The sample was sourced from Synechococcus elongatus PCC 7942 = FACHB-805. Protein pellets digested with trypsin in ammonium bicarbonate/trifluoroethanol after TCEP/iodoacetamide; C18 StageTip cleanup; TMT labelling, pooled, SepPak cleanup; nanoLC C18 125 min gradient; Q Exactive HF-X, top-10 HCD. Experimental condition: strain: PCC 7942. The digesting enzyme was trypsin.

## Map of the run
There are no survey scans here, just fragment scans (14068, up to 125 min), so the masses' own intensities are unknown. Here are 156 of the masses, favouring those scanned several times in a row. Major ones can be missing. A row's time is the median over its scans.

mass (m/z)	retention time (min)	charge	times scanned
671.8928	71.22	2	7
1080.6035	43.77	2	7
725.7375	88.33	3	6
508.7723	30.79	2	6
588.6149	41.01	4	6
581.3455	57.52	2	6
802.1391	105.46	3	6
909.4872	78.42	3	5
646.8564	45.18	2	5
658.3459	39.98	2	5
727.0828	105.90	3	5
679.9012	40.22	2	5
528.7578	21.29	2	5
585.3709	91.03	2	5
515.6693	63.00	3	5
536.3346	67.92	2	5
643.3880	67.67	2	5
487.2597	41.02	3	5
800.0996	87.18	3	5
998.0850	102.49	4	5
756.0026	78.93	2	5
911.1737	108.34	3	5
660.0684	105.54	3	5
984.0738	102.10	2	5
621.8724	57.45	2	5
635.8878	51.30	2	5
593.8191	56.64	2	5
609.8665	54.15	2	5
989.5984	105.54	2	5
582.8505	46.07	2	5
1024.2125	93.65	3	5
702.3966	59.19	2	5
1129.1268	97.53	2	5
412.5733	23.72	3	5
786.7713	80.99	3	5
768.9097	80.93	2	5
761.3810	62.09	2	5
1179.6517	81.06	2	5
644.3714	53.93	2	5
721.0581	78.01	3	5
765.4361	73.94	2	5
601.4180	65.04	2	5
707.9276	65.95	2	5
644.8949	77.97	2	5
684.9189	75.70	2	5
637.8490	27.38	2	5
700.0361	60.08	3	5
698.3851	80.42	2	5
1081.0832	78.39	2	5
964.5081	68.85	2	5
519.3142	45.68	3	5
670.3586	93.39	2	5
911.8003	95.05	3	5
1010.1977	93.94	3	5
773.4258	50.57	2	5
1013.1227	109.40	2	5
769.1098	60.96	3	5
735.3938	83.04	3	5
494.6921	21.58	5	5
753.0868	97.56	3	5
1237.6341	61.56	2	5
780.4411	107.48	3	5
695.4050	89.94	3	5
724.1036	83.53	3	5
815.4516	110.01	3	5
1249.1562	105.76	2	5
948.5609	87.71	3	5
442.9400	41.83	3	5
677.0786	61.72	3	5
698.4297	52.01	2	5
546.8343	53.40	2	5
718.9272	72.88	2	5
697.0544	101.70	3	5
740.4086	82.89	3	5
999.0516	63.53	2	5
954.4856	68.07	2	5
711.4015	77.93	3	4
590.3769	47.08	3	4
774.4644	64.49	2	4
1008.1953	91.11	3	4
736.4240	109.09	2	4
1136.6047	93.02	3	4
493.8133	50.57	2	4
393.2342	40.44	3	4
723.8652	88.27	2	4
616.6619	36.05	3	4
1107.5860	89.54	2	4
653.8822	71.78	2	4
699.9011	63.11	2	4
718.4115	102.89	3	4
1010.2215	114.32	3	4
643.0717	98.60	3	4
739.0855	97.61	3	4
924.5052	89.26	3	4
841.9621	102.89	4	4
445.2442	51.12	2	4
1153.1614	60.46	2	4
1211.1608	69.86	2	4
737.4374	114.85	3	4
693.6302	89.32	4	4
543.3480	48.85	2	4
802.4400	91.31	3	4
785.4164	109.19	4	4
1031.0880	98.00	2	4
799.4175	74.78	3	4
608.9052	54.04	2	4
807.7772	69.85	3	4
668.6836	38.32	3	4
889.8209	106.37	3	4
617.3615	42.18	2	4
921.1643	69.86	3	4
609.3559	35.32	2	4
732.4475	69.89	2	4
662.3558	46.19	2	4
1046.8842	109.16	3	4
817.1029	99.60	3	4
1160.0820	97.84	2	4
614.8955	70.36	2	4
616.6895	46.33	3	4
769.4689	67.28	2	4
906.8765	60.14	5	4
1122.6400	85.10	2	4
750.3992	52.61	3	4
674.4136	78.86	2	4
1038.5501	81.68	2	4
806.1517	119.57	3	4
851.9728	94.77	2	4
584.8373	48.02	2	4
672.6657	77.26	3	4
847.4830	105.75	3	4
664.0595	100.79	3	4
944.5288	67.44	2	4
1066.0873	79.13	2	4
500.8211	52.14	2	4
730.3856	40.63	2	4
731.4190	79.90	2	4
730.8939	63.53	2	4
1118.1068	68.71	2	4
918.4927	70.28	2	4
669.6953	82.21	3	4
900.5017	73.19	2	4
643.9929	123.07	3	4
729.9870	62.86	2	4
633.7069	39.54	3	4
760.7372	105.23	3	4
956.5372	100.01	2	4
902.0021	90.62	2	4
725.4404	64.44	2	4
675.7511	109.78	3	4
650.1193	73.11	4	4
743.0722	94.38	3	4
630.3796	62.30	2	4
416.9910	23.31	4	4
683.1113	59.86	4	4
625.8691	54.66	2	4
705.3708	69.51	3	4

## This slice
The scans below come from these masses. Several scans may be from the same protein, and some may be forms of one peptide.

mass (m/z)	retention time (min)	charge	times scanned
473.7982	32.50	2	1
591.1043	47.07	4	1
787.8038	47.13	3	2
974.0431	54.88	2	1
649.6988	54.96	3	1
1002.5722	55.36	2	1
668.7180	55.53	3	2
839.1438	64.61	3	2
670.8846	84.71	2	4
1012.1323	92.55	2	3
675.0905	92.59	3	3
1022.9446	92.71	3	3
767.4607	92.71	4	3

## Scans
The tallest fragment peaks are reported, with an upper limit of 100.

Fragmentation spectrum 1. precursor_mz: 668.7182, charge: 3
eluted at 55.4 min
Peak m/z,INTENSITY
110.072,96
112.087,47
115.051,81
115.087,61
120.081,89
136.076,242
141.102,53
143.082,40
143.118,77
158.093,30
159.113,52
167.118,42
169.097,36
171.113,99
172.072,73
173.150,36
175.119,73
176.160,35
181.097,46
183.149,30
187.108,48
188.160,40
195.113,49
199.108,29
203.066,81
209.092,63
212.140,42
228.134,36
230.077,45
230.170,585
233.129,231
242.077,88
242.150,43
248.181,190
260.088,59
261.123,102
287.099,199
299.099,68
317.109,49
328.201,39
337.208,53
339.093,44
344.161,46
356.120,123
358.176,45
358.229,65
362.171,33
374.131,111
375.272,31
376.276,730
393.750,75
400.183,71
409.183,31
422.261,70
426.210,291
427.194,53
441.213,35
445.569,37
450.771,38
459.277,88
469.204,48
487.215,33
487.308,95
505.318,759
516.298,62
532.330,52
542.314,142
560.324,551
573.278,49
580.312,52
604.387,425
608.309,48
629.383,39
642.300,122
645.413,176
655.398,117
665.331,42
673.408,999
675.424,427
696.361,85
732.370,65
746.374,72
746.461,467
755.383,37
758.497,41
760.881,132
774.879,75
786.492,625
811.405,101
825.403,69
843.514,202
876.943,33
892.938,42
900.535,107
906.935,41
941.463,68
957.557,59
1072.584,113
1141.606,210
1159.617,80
What each peak is: 376.276 [y1] | 505.318 [y2] | 604.387 [y3] | 675.424 [y4] | 746.461 [y5] | 358.229 [b2] | 459.277 [b3] | 560.324 [b4] | 673.408 [b5] | 786.492 [b6] | 843.514 [b7] | 900.535 [b8] | 957.557 [b9] | 1072.584 [b10] | 1159.617 [b11] | 487.308 [y2-H2O] | 542.314 [b4-H2O] | 655.398 [b5-H2O] | 1141.606 [b11-H2O] | 532.330 [a4] | 645.413 [a5] | 758.497 [a6] | 115.051 [internal GG] | 115.087 [internal AA-CO] | 143.082 [internal AA] | 143.118 [internal IG-CO] | 159.113 [internal SV-CO] | 169.097 [internal SV-H2O] | 171.113 [internal IG] | 172.072 [internal GGG] | 187.108 [internal SV] | 203.066 [internal DS] | 228.134 [internal IGG] | 230.077 [internal GGD] | 242.077 [internal GDS-H2O] | 242.150 [internal VAA] | 260.088 [internal GDS] | 287.099 [internal GGGD] | 317.109 [internal GGDS] | 230.170 [intact tag]
Possible identities: {"[TMT6plex]-GATTIIGGGDSVAAVEK[TMT6plex]": "99%"}

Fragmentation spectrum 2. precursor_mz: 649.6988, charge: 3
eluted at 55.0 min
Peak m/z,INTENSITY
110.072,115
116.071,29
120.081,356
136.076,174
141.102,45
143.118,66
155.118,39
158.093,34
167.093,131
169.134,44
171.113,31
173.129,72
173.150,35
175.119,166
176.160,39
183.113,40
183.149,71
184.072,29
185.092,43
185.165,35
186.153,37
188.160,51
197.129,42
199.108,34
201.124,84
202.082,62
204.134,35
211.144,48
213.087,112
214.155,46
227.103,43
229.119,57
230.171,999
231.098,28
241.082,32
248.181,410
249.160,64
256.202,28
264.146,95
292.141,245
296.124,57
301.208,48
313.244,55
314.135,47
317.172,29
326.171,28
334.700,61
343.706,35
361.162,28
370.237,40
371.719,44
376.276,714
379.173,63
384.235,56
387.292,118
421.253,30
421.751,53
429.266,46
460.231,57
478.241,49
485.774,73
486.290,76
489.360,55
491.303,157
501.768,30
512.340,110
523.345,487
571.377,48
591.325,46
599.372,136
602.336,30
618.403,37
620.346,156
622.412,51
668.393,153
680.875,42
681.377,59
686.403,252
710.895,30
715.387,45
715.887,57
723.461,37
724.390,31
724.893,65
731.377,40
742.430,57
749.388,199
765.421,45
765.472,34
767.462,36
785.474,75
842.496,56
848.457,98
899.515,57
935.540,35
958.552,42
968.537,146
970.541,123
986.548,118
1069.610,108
What each peak is: 376.276 [y1] | 491.303 [y2] | 620.346 [y3] | 749.388 [y4] | 848.457 [y5] | 301.208 [b1] | 429.266 [b2] | 486.290 [b3] | 599.372 [b4] | 686.403 [b5] | 785.474 [b6] | 842.496 [b7] | 899.515 [b8] | 986.548 [b9] | 602.336 [y3-H2O] | 731.377 [y4-H2O] | 668.393 [b5-H2O] | 767.462 [b6-H2O] | 968.537 [b9-H2O] | 571.377 [a4] | 958.552 [a9] | 184.072 [internal GGS-H2O] | 202.082 [internal GGS] | 230.171 [intact tag]
Possible identities: {"[TMT6plex]-AQGLSVGGSLVEEDK[TMT6plex]": "99%"}

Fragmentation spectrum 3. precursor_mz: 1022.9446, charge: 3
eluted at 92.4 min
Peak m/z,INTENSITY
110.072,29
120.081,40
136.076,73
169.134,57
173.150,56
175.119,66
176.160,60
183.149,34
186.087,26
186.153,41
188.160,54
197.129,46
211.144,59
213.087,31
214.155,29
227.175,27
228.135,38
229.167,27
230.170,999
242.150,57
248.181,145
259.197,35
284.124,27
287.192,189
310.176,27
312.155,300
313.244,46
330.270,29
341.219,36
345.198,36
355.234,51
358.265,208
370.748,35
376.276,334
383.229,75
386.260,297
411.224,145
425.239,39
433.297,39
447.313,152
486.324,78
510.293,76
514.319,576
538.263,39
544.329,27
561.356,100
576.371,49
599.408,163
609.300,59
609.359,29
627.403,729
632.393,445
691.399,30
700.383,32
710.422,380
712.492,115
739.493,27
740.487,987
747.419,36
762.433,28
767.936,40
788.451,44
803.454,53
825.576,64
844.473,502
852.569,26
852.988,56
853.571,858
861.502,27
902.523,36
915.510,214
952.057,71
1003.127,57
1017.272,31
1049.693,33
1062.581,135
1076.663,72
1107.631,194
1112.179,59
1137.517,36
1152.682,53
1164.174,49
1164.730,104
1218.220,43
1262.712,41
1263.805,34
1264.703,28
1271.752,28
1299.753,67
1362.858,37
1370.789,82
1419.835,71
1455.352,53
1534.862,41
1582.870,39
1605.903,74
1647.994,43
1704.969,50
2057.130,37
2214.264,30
What each peak is: 376.276 [y1] | 447.313 [y2] | 561.356 [y3] | 632.393 [y4] | 747.419 [y5] | 844.473 [y6] | 915.510 [y7] | 1062.581 [y8] | 1419.835 [y9] | 710.422 [y9(2+)] | 1534.862 [y10] | 767.936 [y10(2+)] | 1605.903 [y11] | 803.454 [y11(2+)] | 1704.969 [y12] | 852.988 [y12(2+)] | 902.523 [y13(2+)] | 952.057 [y14(2+)] | 2214.264 [y17] | 1107.631 [y17(2+)] | 1164.174 [y18(2+)] | 287.192 [b1] | 386.260 [b2] | 514.319 [b3] | 627.403 [b4] | 740.487 [b5] | 853.571 [b6] | 1049.693 [b8] | 1164.730 [b9] | 1362.858 [b11] | 1647.994 [b14] | 1003.127 [b15(2+)] | 1076.663 [b16(2+)] | 1112.179 [b17(2+)] | 1218.220 [b19(2+)] | 544.329 [y3-NH3] | 259.197 [a1] | 358.265 [a2] | 486.324 [a3] | 599.408 [a4] | 712.492 [a5] | 825.576 [a6] | 1017.272 [precursor-NH3(3+)] | 169.134 [internal PV-CO] | 183.149 [internal LP-CO] | 186.087 [internal AN] | 197.129 [internal PV] | 211.144 [internal LP] | 213.087 [internal PD] | 214.155 [internal QL-CO] | 227.175 [internal LL] | 228.135 [internal VQ] | 242.150 [internal QL] | 284.124 [internal APD] | 312.155 [internal PVD] | 341.219 [internal VQL] | 355.234 [internal QLL] | 411.224 [internal PVDV] | 425.239 [internal LPVD] | 510.293 [internal PVDVV] | 576.371 [internal K[TMT6plex]FA] | 609.359 [internal PVDVVV] | 691.399 [internal ADK[TMT6plex]F] | 120.081 [imm. F] | 230.170 [intact tag]
Possible identities: {"[TMT6plex]-GVQLLLPVDVVVADK[TMT6plex]FAPDANAK[TMT6plex]": "99%"}

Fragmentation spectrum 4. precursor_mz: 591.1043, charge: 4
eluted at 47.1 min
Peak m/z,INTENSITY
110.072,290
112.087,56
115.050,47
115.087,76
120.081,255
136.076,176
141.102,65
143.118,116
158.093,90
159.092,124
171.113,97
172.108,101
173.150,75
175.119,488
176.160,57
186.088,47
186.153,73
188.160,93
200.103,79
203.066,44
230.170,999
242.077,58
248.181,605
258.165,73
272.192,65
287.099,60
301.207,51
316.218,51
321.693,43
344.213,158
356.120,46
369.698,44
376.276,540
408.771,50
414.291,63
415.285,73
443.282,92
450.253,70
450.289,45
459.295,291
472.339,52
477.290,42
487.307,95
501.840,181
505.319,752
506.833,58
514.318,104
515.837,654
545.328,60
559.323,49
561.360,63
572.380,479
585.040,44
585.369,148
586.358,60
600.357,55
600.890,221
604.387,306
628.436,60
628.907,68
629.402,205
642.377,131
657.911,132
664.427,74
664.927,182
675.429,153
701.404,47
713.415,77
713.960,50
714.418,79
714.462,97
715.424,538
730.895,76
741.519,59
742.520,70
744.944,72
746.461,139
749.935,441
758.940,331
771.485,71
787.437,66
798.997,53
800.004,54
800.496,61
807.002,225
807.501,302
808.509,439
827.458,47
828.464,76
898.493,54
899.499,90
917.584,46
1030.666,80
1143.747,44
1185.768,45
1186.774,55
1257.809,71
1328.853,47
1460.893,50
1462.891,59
Relative to scan 1, the neutral mass is about 357.26 Da heavier. Recurring here: that scan's y1, y2, y3, y4 and y5. Moved by the same mass: that scan's b4 to 917.584 (b5 here), b5 to 1030.666 (b6 here), b6 to 1143.747 (b7 here).
What each peak is: 376.276 [y1] | 505.319 [y2] | 604.387 [y3] | 675.429 [y4] | 746.461 [y5] | 408.771 [b4(2+)] | 917.584 [b5] | 459.295 [b5(2+)] | 1030.666 [b6] | 515.837 [b6(2+)] | 1143.747 [b7] | 572.380 [b7(2+)] | 600.890 [b8(2+)] | 629.402 [b9(2+)] | 657.911 [b10(2+)] | 715.424 [b11(2+)] | 758.940 [b12(2+)] | 487.307 [y2-H2O] | 450.289 [b5-H2O(2+)] | 506.833 [b6-H2O(2+)] | 749.935 [b12-H2O(2+)] | 287.099 [internal GGGD] | 230.170 [intact tag]
Possible identities: {"[TMT6plex]-K[TMT6plex]GATTIIGGGDSVAAVEK[TMT6plex]": "99%"}
Probable co-eluting peptide: [TMT6plex]-NVAAGANAILLK[TMT6plex]R [z=3] - 175.119 [y1] | 443.282 [b2] | 514.318 [b3] | 642.377 [b5] | 713.415 [b6] | 827.458 [b7] | 898.493 [b8]

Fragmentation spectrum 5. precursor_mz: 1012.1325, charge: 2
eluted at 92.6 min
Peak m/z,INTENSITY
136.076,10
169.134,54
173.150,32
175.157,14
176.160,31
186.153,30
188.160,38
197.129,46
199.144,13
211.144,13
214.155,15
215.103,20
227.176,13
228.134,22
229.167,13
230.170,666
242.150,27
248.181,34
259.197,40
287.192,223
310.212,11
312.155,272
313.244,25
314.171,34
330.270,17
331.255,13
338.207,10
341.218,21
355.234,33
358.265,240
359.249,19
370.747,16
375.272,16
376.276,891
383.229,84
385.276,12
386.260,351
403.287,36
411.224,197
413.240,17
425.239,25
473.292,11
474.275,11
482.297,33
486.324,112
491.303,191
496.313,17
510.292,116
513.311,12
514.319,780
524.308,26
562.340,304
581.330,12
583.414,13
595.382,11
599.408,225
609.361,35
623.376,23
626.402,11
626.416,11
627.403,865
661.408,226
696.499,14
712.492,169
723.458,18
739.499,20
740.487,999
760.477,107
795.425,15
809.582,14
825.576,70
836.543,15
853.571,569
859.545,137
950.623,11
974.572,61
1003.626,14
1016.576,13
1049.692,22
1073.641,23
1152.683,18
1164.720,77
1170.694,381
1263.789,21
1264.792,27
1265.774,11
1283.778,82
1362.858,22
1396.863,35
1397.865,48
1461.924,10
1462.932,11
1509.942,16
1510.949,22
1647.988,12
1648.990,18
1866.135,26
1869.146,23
Compared with scan 3, this peptide measures about 1043.56 Da lighter. The peaks in common include that scan's b4, b5, b6, b8, b9, b11, b14 and y1. Moved by the same mass: scan 3's y10 to 491.303 (y2 here), y11 to 562.340 (y3 here), y12 to 661.408 (y4 here), y17 to 1170.694 (y9 here).
What each peak is: 376.276 [y1] | 491.303 [y2] | 562.340 [y3] | 661.408 [y4] | 760.477 [y5] | 859.545 [y6] | 974.572 [y7] | 1073.641 [y8] | 1170.694 [y9] | 1283.778 [y10] | 1396.863 [y11] | 1509.942 [y12] | 287.192 [b1] | 386.260 [b2] | 514.319 [b3] | 627.403 [b4] | 740.487 [b5] | 853.571 [b6] | 950.623 [b7] | 1049.692 [b8] | 1164.720 [b9] | 1263.789 [b10] | 1362.858 [b11] | 1461.924 [b12] | 1647.988 [b14] | 359.249 [y1-NH3] | 473.292 [y2-H2O] | 474.275 [y2-NH3] | 1152.683 [y9-H2O] | 1265.774 [y10-H2O] | 496.313 [b3-H2O] | 723.458 [b5-NH3] | 836.543 [b6-NH3] | 259.197 [a1] | 358.265 [a2] | 486.324 [a3] | 599.408 [a4] | 712.492 [a5] | 825.576 [a6] | 1003.626 [precursor-NH3(2+)] | 169.134 [internal PV-CO] | 197.129 [internal PV] | 199.144 [internal VV] | 211.144 [internal LP] | 214.155 [internal QL-CO] | 215.103 [internal VD] | 227.176 [internal LL] | 228.134 [internal VQ] | 242.150 [internal QL] | 310.212 [internal LPV] | 312.155 [internal PVD] | 314.171 [internal VDV] | 341.218 [internal VQL] | 355.234 [internal QLL] | 411.224 [internal PVDV] | 413.240 [internal VDVV] | 425.239 [internal LPVD] | 510.292 [internal PVDVV] | 609.361 [internal PVDVVV] | 230.170 [intact tag] | 1264.792 [b10 isotope] | 1397.865 [y11 isotope] | 1462.932 [b12 isotope] | 1510.949 [y12 isotope] | 1648.990 [b14 isotope]
Possible identities: {"[TMT6plex]-GVQLLLPVDVVVADK[TMT6plex]": "99%"}

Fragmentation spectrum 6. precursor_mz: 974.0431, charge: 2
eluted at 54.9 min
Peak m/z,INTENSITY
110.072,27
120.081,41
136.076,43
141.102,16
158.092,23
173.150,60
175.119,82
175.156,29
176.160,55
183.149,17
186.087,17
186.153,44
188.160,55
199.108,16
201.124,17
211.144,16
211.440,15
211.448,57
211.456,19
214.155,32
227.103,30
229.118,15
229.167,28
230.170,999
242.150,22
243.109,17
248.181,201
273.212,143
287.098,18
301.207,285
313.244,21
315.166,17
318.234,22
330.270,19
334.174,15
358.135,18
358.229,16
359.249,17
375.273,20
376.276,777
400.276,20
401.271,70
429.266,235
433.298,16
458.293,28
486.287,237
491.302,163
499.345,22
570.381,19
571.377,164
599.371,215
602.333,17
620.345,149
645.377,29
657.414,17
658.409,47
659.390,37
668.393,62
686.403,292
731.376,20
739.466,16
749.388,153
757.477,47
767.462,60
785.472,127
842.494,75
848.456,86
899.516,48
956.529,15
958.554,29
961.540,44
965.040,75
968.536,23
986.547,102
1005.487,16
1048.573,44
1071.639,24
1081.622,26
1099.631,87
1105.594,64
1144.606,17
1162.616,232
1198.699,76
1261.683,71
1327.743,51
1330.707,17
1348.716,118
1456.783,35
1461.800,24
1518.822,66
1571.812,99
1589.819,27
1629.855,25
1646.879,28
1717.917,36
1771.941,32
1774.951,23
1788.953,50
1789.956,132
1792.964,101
The same neutral mass as scan 2, in a different charge state and at about the same time. Shared peaks include scan 2's b7, b8, b9, y1, y2, y3, y4 and y5.
What each peak is: 376.276 [y1] | 491.302 [y2] | 620.345 [y3] | 749.388 [y4] | 848.456 [y5] | 961.540 [y6] | 1048.573 [y7] | 1105.594 [y8] | 1162.616 [y9] | 1261.683 [y10] | 1348.716 [y11] | 1461.800 [y12] | 1518.822 [y13] | 1646.879 [y14] | 301.207 [b1] | 429.266 [b2] | 486.287 [b3] | 599.371 [b4] | 686.403 [b5] | 785.472 [b6] | 842.494 [b7] | 899.516 [b8] | 986.547 [b9] | 1099.631 [b10] | 1198.699 [b11] | 1327.743 [b12] | 1456.783 [b13] | 1571.812 [b14] | 359.249 [y1-NH3] | 602.333 [y3-H2O] | 731.376 [y4-H2O] | 1144.606 [y9-H2O] | 1330.707 [y11-H2O] | 1629.855 [y14-NH3] | 668.393 [b5-H2O] | 767.462 [b6-H2O] | 968.536 [b9-H2O] | 1081.622 [b10-H2O] | 273.212 [a1] | 401.271 [a2] | 458.293 [a3] | 571.377 [a4] | 658.409 [a5] | 757.477 [a6] | 958.554 [a9] | 1071.639 [a10] | 965.040 [precursor-H2O(2+)] | 158.092 [internal QG-CO] | 186.087 [internal QG] | 201.124 [internal LS] | 229.118 [internal VE] | 315.166 [internal GGSL] | 230.170 [intact tag]
Possible identities: {"[TMT6plex]-AQGLSVGGSLVEEDK[TMT6plex]": "99%"}

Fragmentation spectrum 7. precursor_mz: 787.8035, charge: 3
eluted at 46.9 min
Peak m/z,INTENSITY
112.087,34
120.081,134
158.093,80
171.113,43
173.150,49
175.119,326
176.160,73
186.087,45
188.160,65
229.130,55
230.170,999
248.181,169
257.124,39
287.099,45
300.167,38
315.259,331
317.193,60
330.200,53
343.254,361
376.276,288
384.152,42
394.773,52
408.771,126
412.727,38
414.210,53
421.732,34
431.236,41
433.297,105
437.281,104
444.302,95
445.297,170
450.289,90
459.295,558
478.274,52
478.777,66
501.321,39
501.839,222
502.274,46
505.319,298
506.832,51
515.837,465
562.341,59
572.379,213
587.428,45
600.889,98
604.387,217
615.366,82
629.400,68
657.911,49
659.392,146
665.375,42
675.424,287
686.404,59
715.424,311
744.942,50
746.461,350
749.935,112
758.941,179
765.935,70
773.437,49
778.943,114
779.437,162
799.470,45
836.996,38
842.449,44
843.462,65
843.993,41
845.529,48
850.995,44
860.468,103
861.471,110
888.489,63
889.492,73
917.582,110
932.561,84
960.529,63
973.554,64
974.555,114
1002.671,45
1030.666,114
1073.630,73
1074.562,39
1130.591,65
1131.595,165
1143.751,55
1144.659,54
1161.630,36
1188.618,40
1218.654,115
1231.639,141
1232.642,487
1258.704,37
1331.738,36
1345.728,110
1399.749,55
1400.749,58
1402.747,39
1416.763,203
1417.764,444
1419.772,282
Same neutral mass as scan 4, in a different charge state and at about the same time. Shared peaks include scan 4's b10(2+), b11(2+), b12(2+), y1, y2, y3, y4 and y5.
What each peak is: 376.276 [y1] | 505.319 [y2] | 604.387 [y3] | 675.424 [y4] | 746.461 [y5] | 845.529 [y6] | 932.561 [y7] | 1161.630 [y10] | 1218.654 [y11] | 1331.738 [y12] | 773.437 [y14(2+)] | 587.428 [b1] | 408.771 [b4(2+)] | 917.582 [b5] | 459.295 [b5(2+)] | 1030.666 [b6] | 515.837 [b6(2+)] | 1143.751 [b7] | 572.379 [b7(2+)] | 600.889 [b8(2+)] | 629.400 [b9(2+)] | 657.911 [b10(2+)] | 715.424 [b11(2+)] | 758.941 [b12(2+)] | 843.993 [b14(2+)] | 450.289 [b5-H2O(2+)] | 506.832 [b6-H2O(2+)] | 749.935 [b12-H2O(2+)] | 799.470 [b13-H2O(2+)] | 1002.671 [a6] | 287.099 [internal GGGD] | 230.170 [intact tag]
Possible identities: {"[TMT6plex]-K[TMT6plex]GATTIIGGGDSVAAVEK[TMT6plex]": "99%"}

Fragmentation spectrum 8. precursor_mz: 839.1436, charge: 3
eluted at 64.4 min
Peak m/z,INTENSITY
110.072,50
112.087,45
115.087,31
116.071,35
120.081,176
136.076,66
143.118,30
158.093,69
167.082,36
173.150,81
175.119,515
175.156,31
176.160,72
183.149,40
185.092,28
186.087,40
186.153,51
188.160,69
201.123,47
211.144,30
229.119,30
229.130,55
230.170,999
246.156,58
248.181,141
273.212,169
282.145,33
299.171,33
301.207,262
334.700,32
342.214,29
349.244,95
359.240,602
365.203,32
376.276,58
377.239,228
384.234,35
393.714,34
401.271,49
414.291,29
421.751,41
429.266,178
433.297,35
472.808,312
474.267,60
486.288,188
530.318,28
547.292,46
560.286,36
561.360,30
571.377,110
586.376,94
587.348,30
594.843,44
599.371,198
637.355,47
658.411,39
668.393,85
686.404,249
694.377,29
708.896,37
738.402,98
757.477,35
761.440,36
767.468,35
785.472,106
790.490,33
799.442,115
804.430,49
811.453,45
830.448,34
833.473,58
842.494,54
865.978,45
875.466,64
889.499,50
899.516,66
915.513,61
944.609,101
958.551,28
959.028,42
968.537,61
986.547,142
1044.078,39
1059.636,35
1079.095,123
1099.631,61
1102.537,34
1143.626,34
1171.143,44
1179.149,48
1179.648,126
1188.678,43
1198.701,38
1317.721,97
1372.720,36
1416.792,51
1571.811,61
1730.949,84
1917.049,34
Relative to scan 2, the neutral mass is about 568.33 Da heavier. The peaks in common include scan 2's b2, b3, b4, b5, b6, b7, b8 and b9. Moved by the same mass: that scan's y1 to 944.609 (y6 here), y2 to 1059.636 (y7 here), y3 to 1188.678 (y8 here), y4 to 1317.721 (y9 here), y5 to 1416.792 (y10 here).
What each peak is: 175.119 [y1] | 246.156 [y2] | 359.240 [y3] | 474.267 [y4] | 587.348 [y5] | 944.609 [y6] | 472.808 [y6(2+)] | 1059.636 [y7] | 530.318 [y7(2+)] | 1188.678 [y8] | 594.843 [y8(2+)] | 1317.721 [y9] | 1416.792 [y10] | 708.896 [y10(2+)] | 1730.949 [y14] | 865.978 [y14(2+)] | 915.513 [y15(2+)] | 1917.049 [y16] | 959.028 [y16(2+)] | 1044.078 [y18(2+)] | 301.207 [b1] | 429.266 [b2] | 486.288 [b3] | 599.371 [b4] | 686.404 [b5] | 785.472 [b6] | 842.494 [b7] | 899.516 [b8] | 986.547 [b9] | 1099.631 [b10] | 1198.701 [b11] | 1571.811 [b14] | 1079.095 [b17(2+)] | 158.093 [y1-NH3] | 229.130 [y2-NH3] | 342.214 [y3-NH3] | 668.393 [b5-H2O] | 767.468 [b6-H2O] | 968.537 [b9-H2O] | 273.212 [a1] | 401.271 [a2] | 571.377 [a4] | 658.411 [a5] | 757.477 [a6] | 958.551 [a9] | 833.473 [precursor-NH3(3+)] | 186.087 [internal QG] | 201.123 [internal LS] | 229.119 [internal VE] | 299.171 [internal QGL] | 586.376 [internal DK[TMT6plex]L] | 112.087 [imm. R-NH3] | 230.170 [intact tag]
Possible identities: {"[TMT6plex]-AQGLSVGGSLVEEDK[TMT6plex]LDLAR": "99%"}

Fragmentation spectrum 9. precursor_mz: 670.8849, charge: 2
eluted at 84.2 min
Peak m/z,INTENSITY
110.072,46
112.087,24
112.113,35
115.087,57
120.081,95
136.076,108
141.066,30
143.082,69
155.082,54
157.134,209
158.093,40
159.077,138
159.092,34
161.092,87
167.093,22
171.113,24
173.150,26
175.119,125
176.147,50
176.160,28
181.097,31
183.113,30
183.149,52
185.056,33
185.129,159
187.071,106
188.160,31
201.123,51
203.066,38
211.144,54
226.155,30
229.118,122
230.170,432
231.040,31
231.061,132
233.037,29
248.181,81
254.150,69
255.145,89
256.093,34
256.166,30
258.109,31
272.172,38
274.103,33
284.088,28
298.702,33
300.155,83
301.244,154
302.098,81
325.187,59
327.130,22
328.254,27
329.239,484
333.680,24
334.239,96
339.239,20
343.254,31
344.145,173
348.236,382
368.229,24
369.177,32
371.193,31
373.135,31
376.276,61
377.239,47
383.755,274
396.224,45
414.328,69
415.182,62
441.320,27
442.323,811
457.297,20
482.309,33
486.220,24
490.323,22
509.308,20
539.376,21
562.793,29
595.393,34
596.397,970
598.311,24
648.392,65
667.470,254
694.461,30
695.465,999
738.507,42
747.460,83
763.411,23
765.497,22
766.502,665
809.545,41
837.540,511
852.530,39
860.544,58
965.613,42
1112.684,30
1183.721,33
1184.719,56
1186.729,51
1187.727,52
What each peak is: 161.092 [y2] | 329.239 [b1] | 442.323 [b2] | 539.376 [b3] | 596.397 [b4] | 695.465 [b5] | 766.502 [b6] | 837.540 [b7] | 143.082 [y2-H2O] | 258.109 [y3-H2O] | 373.135 [y4-H2O] | 486.220 [y5-H2O] | 301.244 [a1] | 414.328 [a2] | 667.470 [a5] | 738.507 [a6] | 809.545 [a7] | 155.082 [internal PG] | 157.134 [internal AL-CO] | 159.077 [internal DA-CO] | 171.113 [internal VA] | 183.149 [internal LP-CO] | 185.129 [internal AL] | 187.071 [internal DA] | 201.123 [internal LD-CO] | 203.066 [internal DD-CO] | 211.144 [internal LP] | 229.118 [internal LD] | 231.061 [internal DD] | 254.150 [internal PGV] | 256.166 [internal AAL] | 300.155 [internal ALD] | 302.098 [internal DDA] | 325.187 [internal PGVA] | 344.145 [internal LDD] | 371.193 [internal AALD] | 396.224 [internal PGVAA] | 415.182 [internal ALDD] | 509.308 [internal PGVAAL] | 230.170 [intact tag]
Possible identities: {"[TMT6plex]-VLPGVAALDDAA": "99%"}
Probable co-eluting peptide: [TMT6plex]-FLSAVLPLPR [z=2] - 175.119 [y1] | 272.172 [y2] | 482.309 [y4] | 490.323 [b2] | 595.393 [y5] | 648.392 [b4] | 694.461 [y6] | 747.460 [b5] | 765.497 [y7] | 852.530 [y8] | 860.544 [b6] | 965.613 [y9]

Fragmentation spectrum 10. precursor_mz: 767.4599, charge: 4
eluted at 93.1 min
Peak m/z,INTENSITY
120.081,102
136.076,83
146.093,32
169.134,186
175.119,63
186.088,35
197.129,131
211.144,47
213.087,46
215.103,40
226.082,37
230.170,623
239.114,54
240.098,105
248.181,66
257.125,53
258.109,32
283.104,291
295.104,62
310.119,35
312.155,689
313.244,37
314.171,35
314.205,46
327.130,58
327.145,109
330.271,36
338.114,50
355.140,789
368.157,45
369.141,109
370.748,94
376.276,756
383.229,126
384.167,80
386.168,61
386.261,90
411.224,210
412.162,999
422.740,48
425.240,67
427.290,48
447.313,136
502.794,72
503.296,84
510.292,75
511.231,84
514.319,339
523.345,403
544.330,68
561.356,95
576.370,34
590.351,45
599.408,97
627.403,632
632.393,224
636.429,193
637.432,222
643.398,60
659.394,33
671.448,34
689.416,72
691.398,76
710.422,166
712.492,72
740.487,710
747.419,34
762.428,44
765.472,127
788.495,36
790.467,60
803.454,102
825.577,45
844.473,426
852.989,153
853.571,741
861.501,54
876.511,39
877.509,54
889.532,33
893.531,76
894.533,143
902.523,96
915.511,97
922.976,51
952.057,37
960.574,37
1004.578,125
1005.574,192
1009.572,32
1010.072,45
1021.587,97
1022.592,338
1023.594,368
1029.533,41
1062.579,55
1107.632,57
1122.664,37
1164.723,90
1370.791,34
Same neutral mass as scan 3, at another charge. Shared peaks include that scan's y7, y8, y9(2+), y11(2+), y12(2+), y13(2+), y14(2+) and y17(2+).
What each peak is: 376.276 [y1] | 447.313 [y2] | 561.356 [y3] | 632.393 [y4] | 747.419 [y5] | 844.473 [y6] | 422.740 [y6(2+)] | 915.511 [y7] | 1062.579 [y8] | 710.422 [y9(2+)] | 803.454 [y11(2+)] | 852.989 [y12(2+)] | 902.523 [y13(2+)] | 952.057 [y14(2+)] | 1009.572 [y15(2+)] | 1107.632 [y17(2+)] | 894.533 [y21(3+)] | 386.261 [b2] | 514.319 [b3] | 627.403 [b4] | 740.487 [b5] | 853.571 [b6] | 1164.723 [b9] | 544.330 [y3-NH3] | 599.408 [a4] | 712.492 [a5] | 825.577 [a6] | 257.125 [internal ANA] | 312.155 [internal PVD] | 314.171 [internal VDV] | 411.224 [internal PVDV] | 425.240 [internal LPVD] | 510.292 [internal PVDVV] | 576.370 [internal K[TMT6plex]FA] | 643.398 [internal VADK[TMT6plex]] | 691.398 [internal ADK[TMT6plex]F] | 120.081 [imm. F] | 230.170 [intact tag] | 1010.072 [y15(2+) isotope]
Possible identities: {"[TMT6plex]-GVQLLLPVDVVVADK[TMT6plex]FAPDANAK[TMT6plex]": "99%"}

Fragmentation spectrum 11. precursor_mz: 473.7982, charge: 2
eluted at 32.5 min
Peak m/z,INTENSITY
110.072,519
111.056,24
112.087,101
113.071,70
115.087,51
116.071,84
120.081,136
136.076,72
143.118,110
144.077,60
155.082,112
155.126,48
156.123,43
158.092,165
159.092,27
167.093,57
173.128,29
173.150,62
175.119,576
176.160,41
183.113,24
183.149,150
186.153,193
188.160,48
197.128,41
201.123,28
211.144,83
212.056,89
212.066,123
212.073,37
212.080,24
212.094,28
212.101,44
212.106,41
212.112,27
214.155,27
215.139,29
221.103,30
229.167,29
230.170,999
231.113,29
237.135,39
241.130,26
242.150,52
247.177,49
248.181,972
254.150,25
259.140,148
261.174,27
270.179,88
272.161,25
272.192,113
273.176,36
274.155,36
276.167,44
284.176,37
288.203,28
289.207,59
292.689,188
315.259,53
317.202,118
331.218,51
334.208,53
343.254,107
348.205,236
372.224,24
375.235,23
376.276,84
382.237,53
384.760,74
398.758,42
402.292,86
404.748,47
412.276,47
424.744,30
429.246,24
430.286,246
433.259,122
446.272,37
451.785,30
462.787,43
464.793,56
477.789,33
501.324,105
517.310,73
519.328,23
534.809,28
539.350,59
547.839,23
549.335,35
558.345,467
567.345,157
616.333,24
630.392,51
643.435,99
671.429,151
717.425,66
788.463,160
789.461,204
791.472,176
What each peak is: 175.119 [y1] | 276.167 [y2] | 446.272 [y4] | 517.310 [y5] | 630.392 [y6] | 317.202 [b1] | 430.286 [b2] | 501.324 [b3] | 558.345 [b4] | 671.429 [b5] | 158.092 [y1-NH3] | 259.140 [y2-NH3] | 372.224 [y3-NH3] | 429.246 [y4-NH3] | 412.276 [b2-H2O] | 289.207 [a1] | 402.292 [a2] | 643.435 [a5] | 464.793 [precursor-H2O(2+)] | 242.150 [internal LAG] | 254.150 [internal GLT-H2O] | 272.161 [internal GLT] | 112.087 [imm. R-NH3] | 230.170 [intact tag]
Possible identities: {"[TMT6plex]-SLAGLTR": "99%"}

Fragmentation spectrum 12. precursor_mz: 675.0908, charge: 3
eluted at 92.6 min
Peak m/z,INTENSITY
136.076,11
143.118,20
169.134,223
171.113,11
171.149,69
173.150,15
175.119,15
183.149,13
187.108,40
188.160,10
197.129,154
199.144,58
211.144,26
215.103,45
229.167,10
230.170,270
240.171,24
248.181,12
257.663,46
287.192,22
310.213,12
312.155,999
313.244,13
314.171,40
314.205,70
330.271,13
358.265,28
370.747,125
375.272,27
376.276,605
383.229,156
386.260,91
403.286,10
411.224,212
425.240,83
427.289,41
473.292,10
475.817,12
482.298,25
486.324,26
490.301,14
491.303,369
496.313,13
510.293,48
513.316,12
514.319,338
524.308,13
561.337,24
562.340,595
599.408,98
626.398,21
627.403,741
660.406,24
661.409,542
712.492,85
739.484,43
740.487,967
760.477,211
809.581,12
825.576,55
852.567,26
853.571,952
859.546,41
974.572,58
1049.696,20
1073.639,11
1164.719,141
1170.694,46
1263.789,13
Same neutral mass as scan 5, in a different charge state and at about the same time. The peaks in common include scan 5's y2, y3, y4, y5, y6, y7, y8 and y9.
What each peak is: 376.276 [y1] | 491.303 [y2] | 562.340 [y3] | 661.409 [y4] | 760.477 [y5] | 859.546 [y6] | 974.572 [y7] | 1073.639 [y8] | 1170.694 [y9] | 287.192 [b1] | 386.260 [b2] | 514.319 [b3] | 627.403 [b4] | 740.487 [b5] | 853.571 [b6] | 1049.696 [b8] | 1164.719 [b9] | 1263.789 [b10] | 473.292 [y2-H2O] | 496.313 [b3-H2O] | 358.265 [a2] | 486.324 [a3] | 599.408 [a4] | 712.492 [a5] | 825.576 [a6] | 143.118 [internal VA-CO] | 169.134 [internal PV-CO] | 171.113 [internal VA] | 171.149 [internal VV-CO] | 183.149 [internal LP-CO] | 187.108 [internal VD-CO] | 197.129 [internal PV] | 199.144 [internal VV] | 211.144 [internal LP] | 215.103 [internal VD] | 310.213 [internal LPV] | 312.155 [internal PVD] | 314.171 [internal VDV] | 411.224 [internal PVDV] | 425.240 [internal LPVD] | 510.293 [internal PVDVV] | 230.170 [intact tag]
Possible identities: {"[TMT6plex]-GVQLLLPVDVVVADK[TMT6plex]": "99%"}

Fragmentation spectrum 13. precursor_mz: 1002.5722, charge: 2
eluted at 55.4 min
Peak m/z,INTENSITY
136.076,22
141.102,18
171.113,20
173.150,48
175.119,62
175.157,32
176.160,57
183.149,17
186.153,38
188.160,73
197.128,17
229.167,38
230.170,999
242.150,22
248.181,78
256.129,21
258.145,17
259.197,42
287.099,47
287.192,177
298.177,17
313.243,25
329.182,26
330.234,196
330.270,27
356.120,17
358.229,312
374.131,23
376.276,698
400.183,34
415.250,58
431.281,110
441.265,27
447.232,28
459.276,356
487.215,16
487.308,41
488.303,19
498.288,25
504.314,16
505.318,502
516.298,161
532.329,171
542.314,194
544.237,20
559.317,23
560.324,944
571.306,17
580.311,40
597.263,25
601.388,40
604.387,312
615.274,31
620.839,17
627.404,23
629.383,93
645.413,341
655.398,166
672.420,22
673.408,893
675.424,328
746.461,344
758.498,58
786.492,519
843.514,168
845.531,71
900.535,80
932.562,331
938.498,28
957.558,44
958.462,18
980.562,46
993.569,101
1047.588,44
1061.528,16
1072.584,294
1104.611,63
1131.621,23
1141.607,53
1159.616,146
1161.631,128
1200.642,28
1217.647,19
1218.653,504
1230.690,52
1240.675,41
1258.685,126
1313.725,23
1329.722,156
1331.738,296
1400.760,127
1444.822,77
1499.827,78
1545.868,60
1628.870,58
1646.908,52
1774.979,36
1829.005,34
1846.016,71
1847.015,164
The same neutral mass as scan 1, in a different charge state and at about the same time. Shared peaks include scan 1's b9, b10, b11, y1, y2, y3, y4 and y5.
What each peak is: 376.276 [y1] | 505.318 [y2] | 604.387 [y3] | 675.424 [y4] | 746.461 [y5] | 845.531 [y6] | 932.562 [y7] | 1047.588 [y8] | 1104.611 [y9] | 1161.631 [y10] | 1218.653 [y11] | 1331.738 [y12] | 1444.822 [y13] | 1545.868 [y14] | 1646.908 [y15] | 287.192 [b1] | 358.229 [b2] | 459.276 [b3] | 560.324 [b4] | 673.408 [b5] | 786.492 [b6] | 843.514 [b7] | 900.535 [b8] | 957.558 [b9] | 1072.584 [b10] | 1159.616 [b11] | 1258.685 [b12] | 1329.722 [b13] | 1400.760 [b14] | 1499.827 [b15] | 1628.870 [b16] | 487.308 [y2-H2O] | 1200.642 [y11-H2O] | 1313.725 [y12-H2O] | 441.265 [b3-H2O] | 542.314 [b4-H2O] | 655.398 [b5-H2O] | 1141.607 [b11-H2O] | 1240.675 [b12-H2O] | 259.197 [a1] | 330.234 [a2] | 431.281 [a3] | 532.329 [a4] | 645.413 [a5] | 758.498 [a6] | 1131.621 [a11] | 1230.690 [a12] | 993.569 [precursor-H2O(2+)] | 171.113 [internal IG] | 242.150 [internal VAA] | 258.145 [internal SVA] | 287.099 [internal GGGD] | 329.182 [internal SVAA] | 230.170 [intact tag]
Possible identities: {"[TMT6plex]-GATTIIGGGDSVAAVEK[TMT6plex]": "99%"}

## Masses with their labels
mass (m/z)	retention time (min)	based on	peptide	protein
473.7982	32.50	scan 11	[TMT6plex]-SLAGLTR	pgk
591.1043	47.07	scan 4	[TMT6plex]-K[TMT6plex]GATTIIGGGDSVAAVEK[TMT6plex]	pgk
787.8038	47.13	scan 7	[TMT6plex]-K[TMT6plex]GATTIIGGGDSVAAVEK[TMT6plex]	pgk
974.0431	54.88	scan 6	[TMT6plex]-AQGLSVGGSLVEEDK[TMT6plex]	pgk
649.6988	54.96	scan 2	[TMT6plex]-AQGLSVGGSLVEEDK[TMT6plex]	pgk
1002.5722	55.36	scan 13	[TMT6plex]-GATTIIGGGDSVAAVEK[TMT6plex]	pgk
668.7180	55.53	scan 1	[TMT6plex]-GATTIIGGGDSVAAVEK[TMT6plex]	pgk
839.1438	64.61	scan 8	[TMT6plex]-AQGLSVGGSLVEEDK[TMT6plex]LDLAR	pgk
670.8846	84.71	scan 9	[TMT6plex]-VLPGVAALDDAA	pgk
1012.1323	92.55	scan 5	[TMT6plex]-GVQLLLPVDVVVADK[TMT6plex]	pgk
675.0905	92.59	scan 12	[TMT6plex]-GVQLLLPVDVVVADK[TMT6plex]	pgk
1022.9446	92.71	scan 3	[TMT6plex]-GVQLLLPVDVVVADK[TMT6plex]FAPDANAK[TMT6plex]	pgk
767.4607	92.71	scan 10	[TMT6plex]-GVQLLLPVDVVVADK[TMT6plex]FAPDANAK[TMT6plex]	pgk

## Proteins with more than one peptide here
- Scans 1, 2, 3, 4, 5, 6, 7, 8, 9, 10, 11, 12 and 13: 8 peptides of Phosphoglycerate kinase (pgk, Q31P73). These scans cover residues 233-252, 262-284, 342-366 and 391-402 of its 402 residues.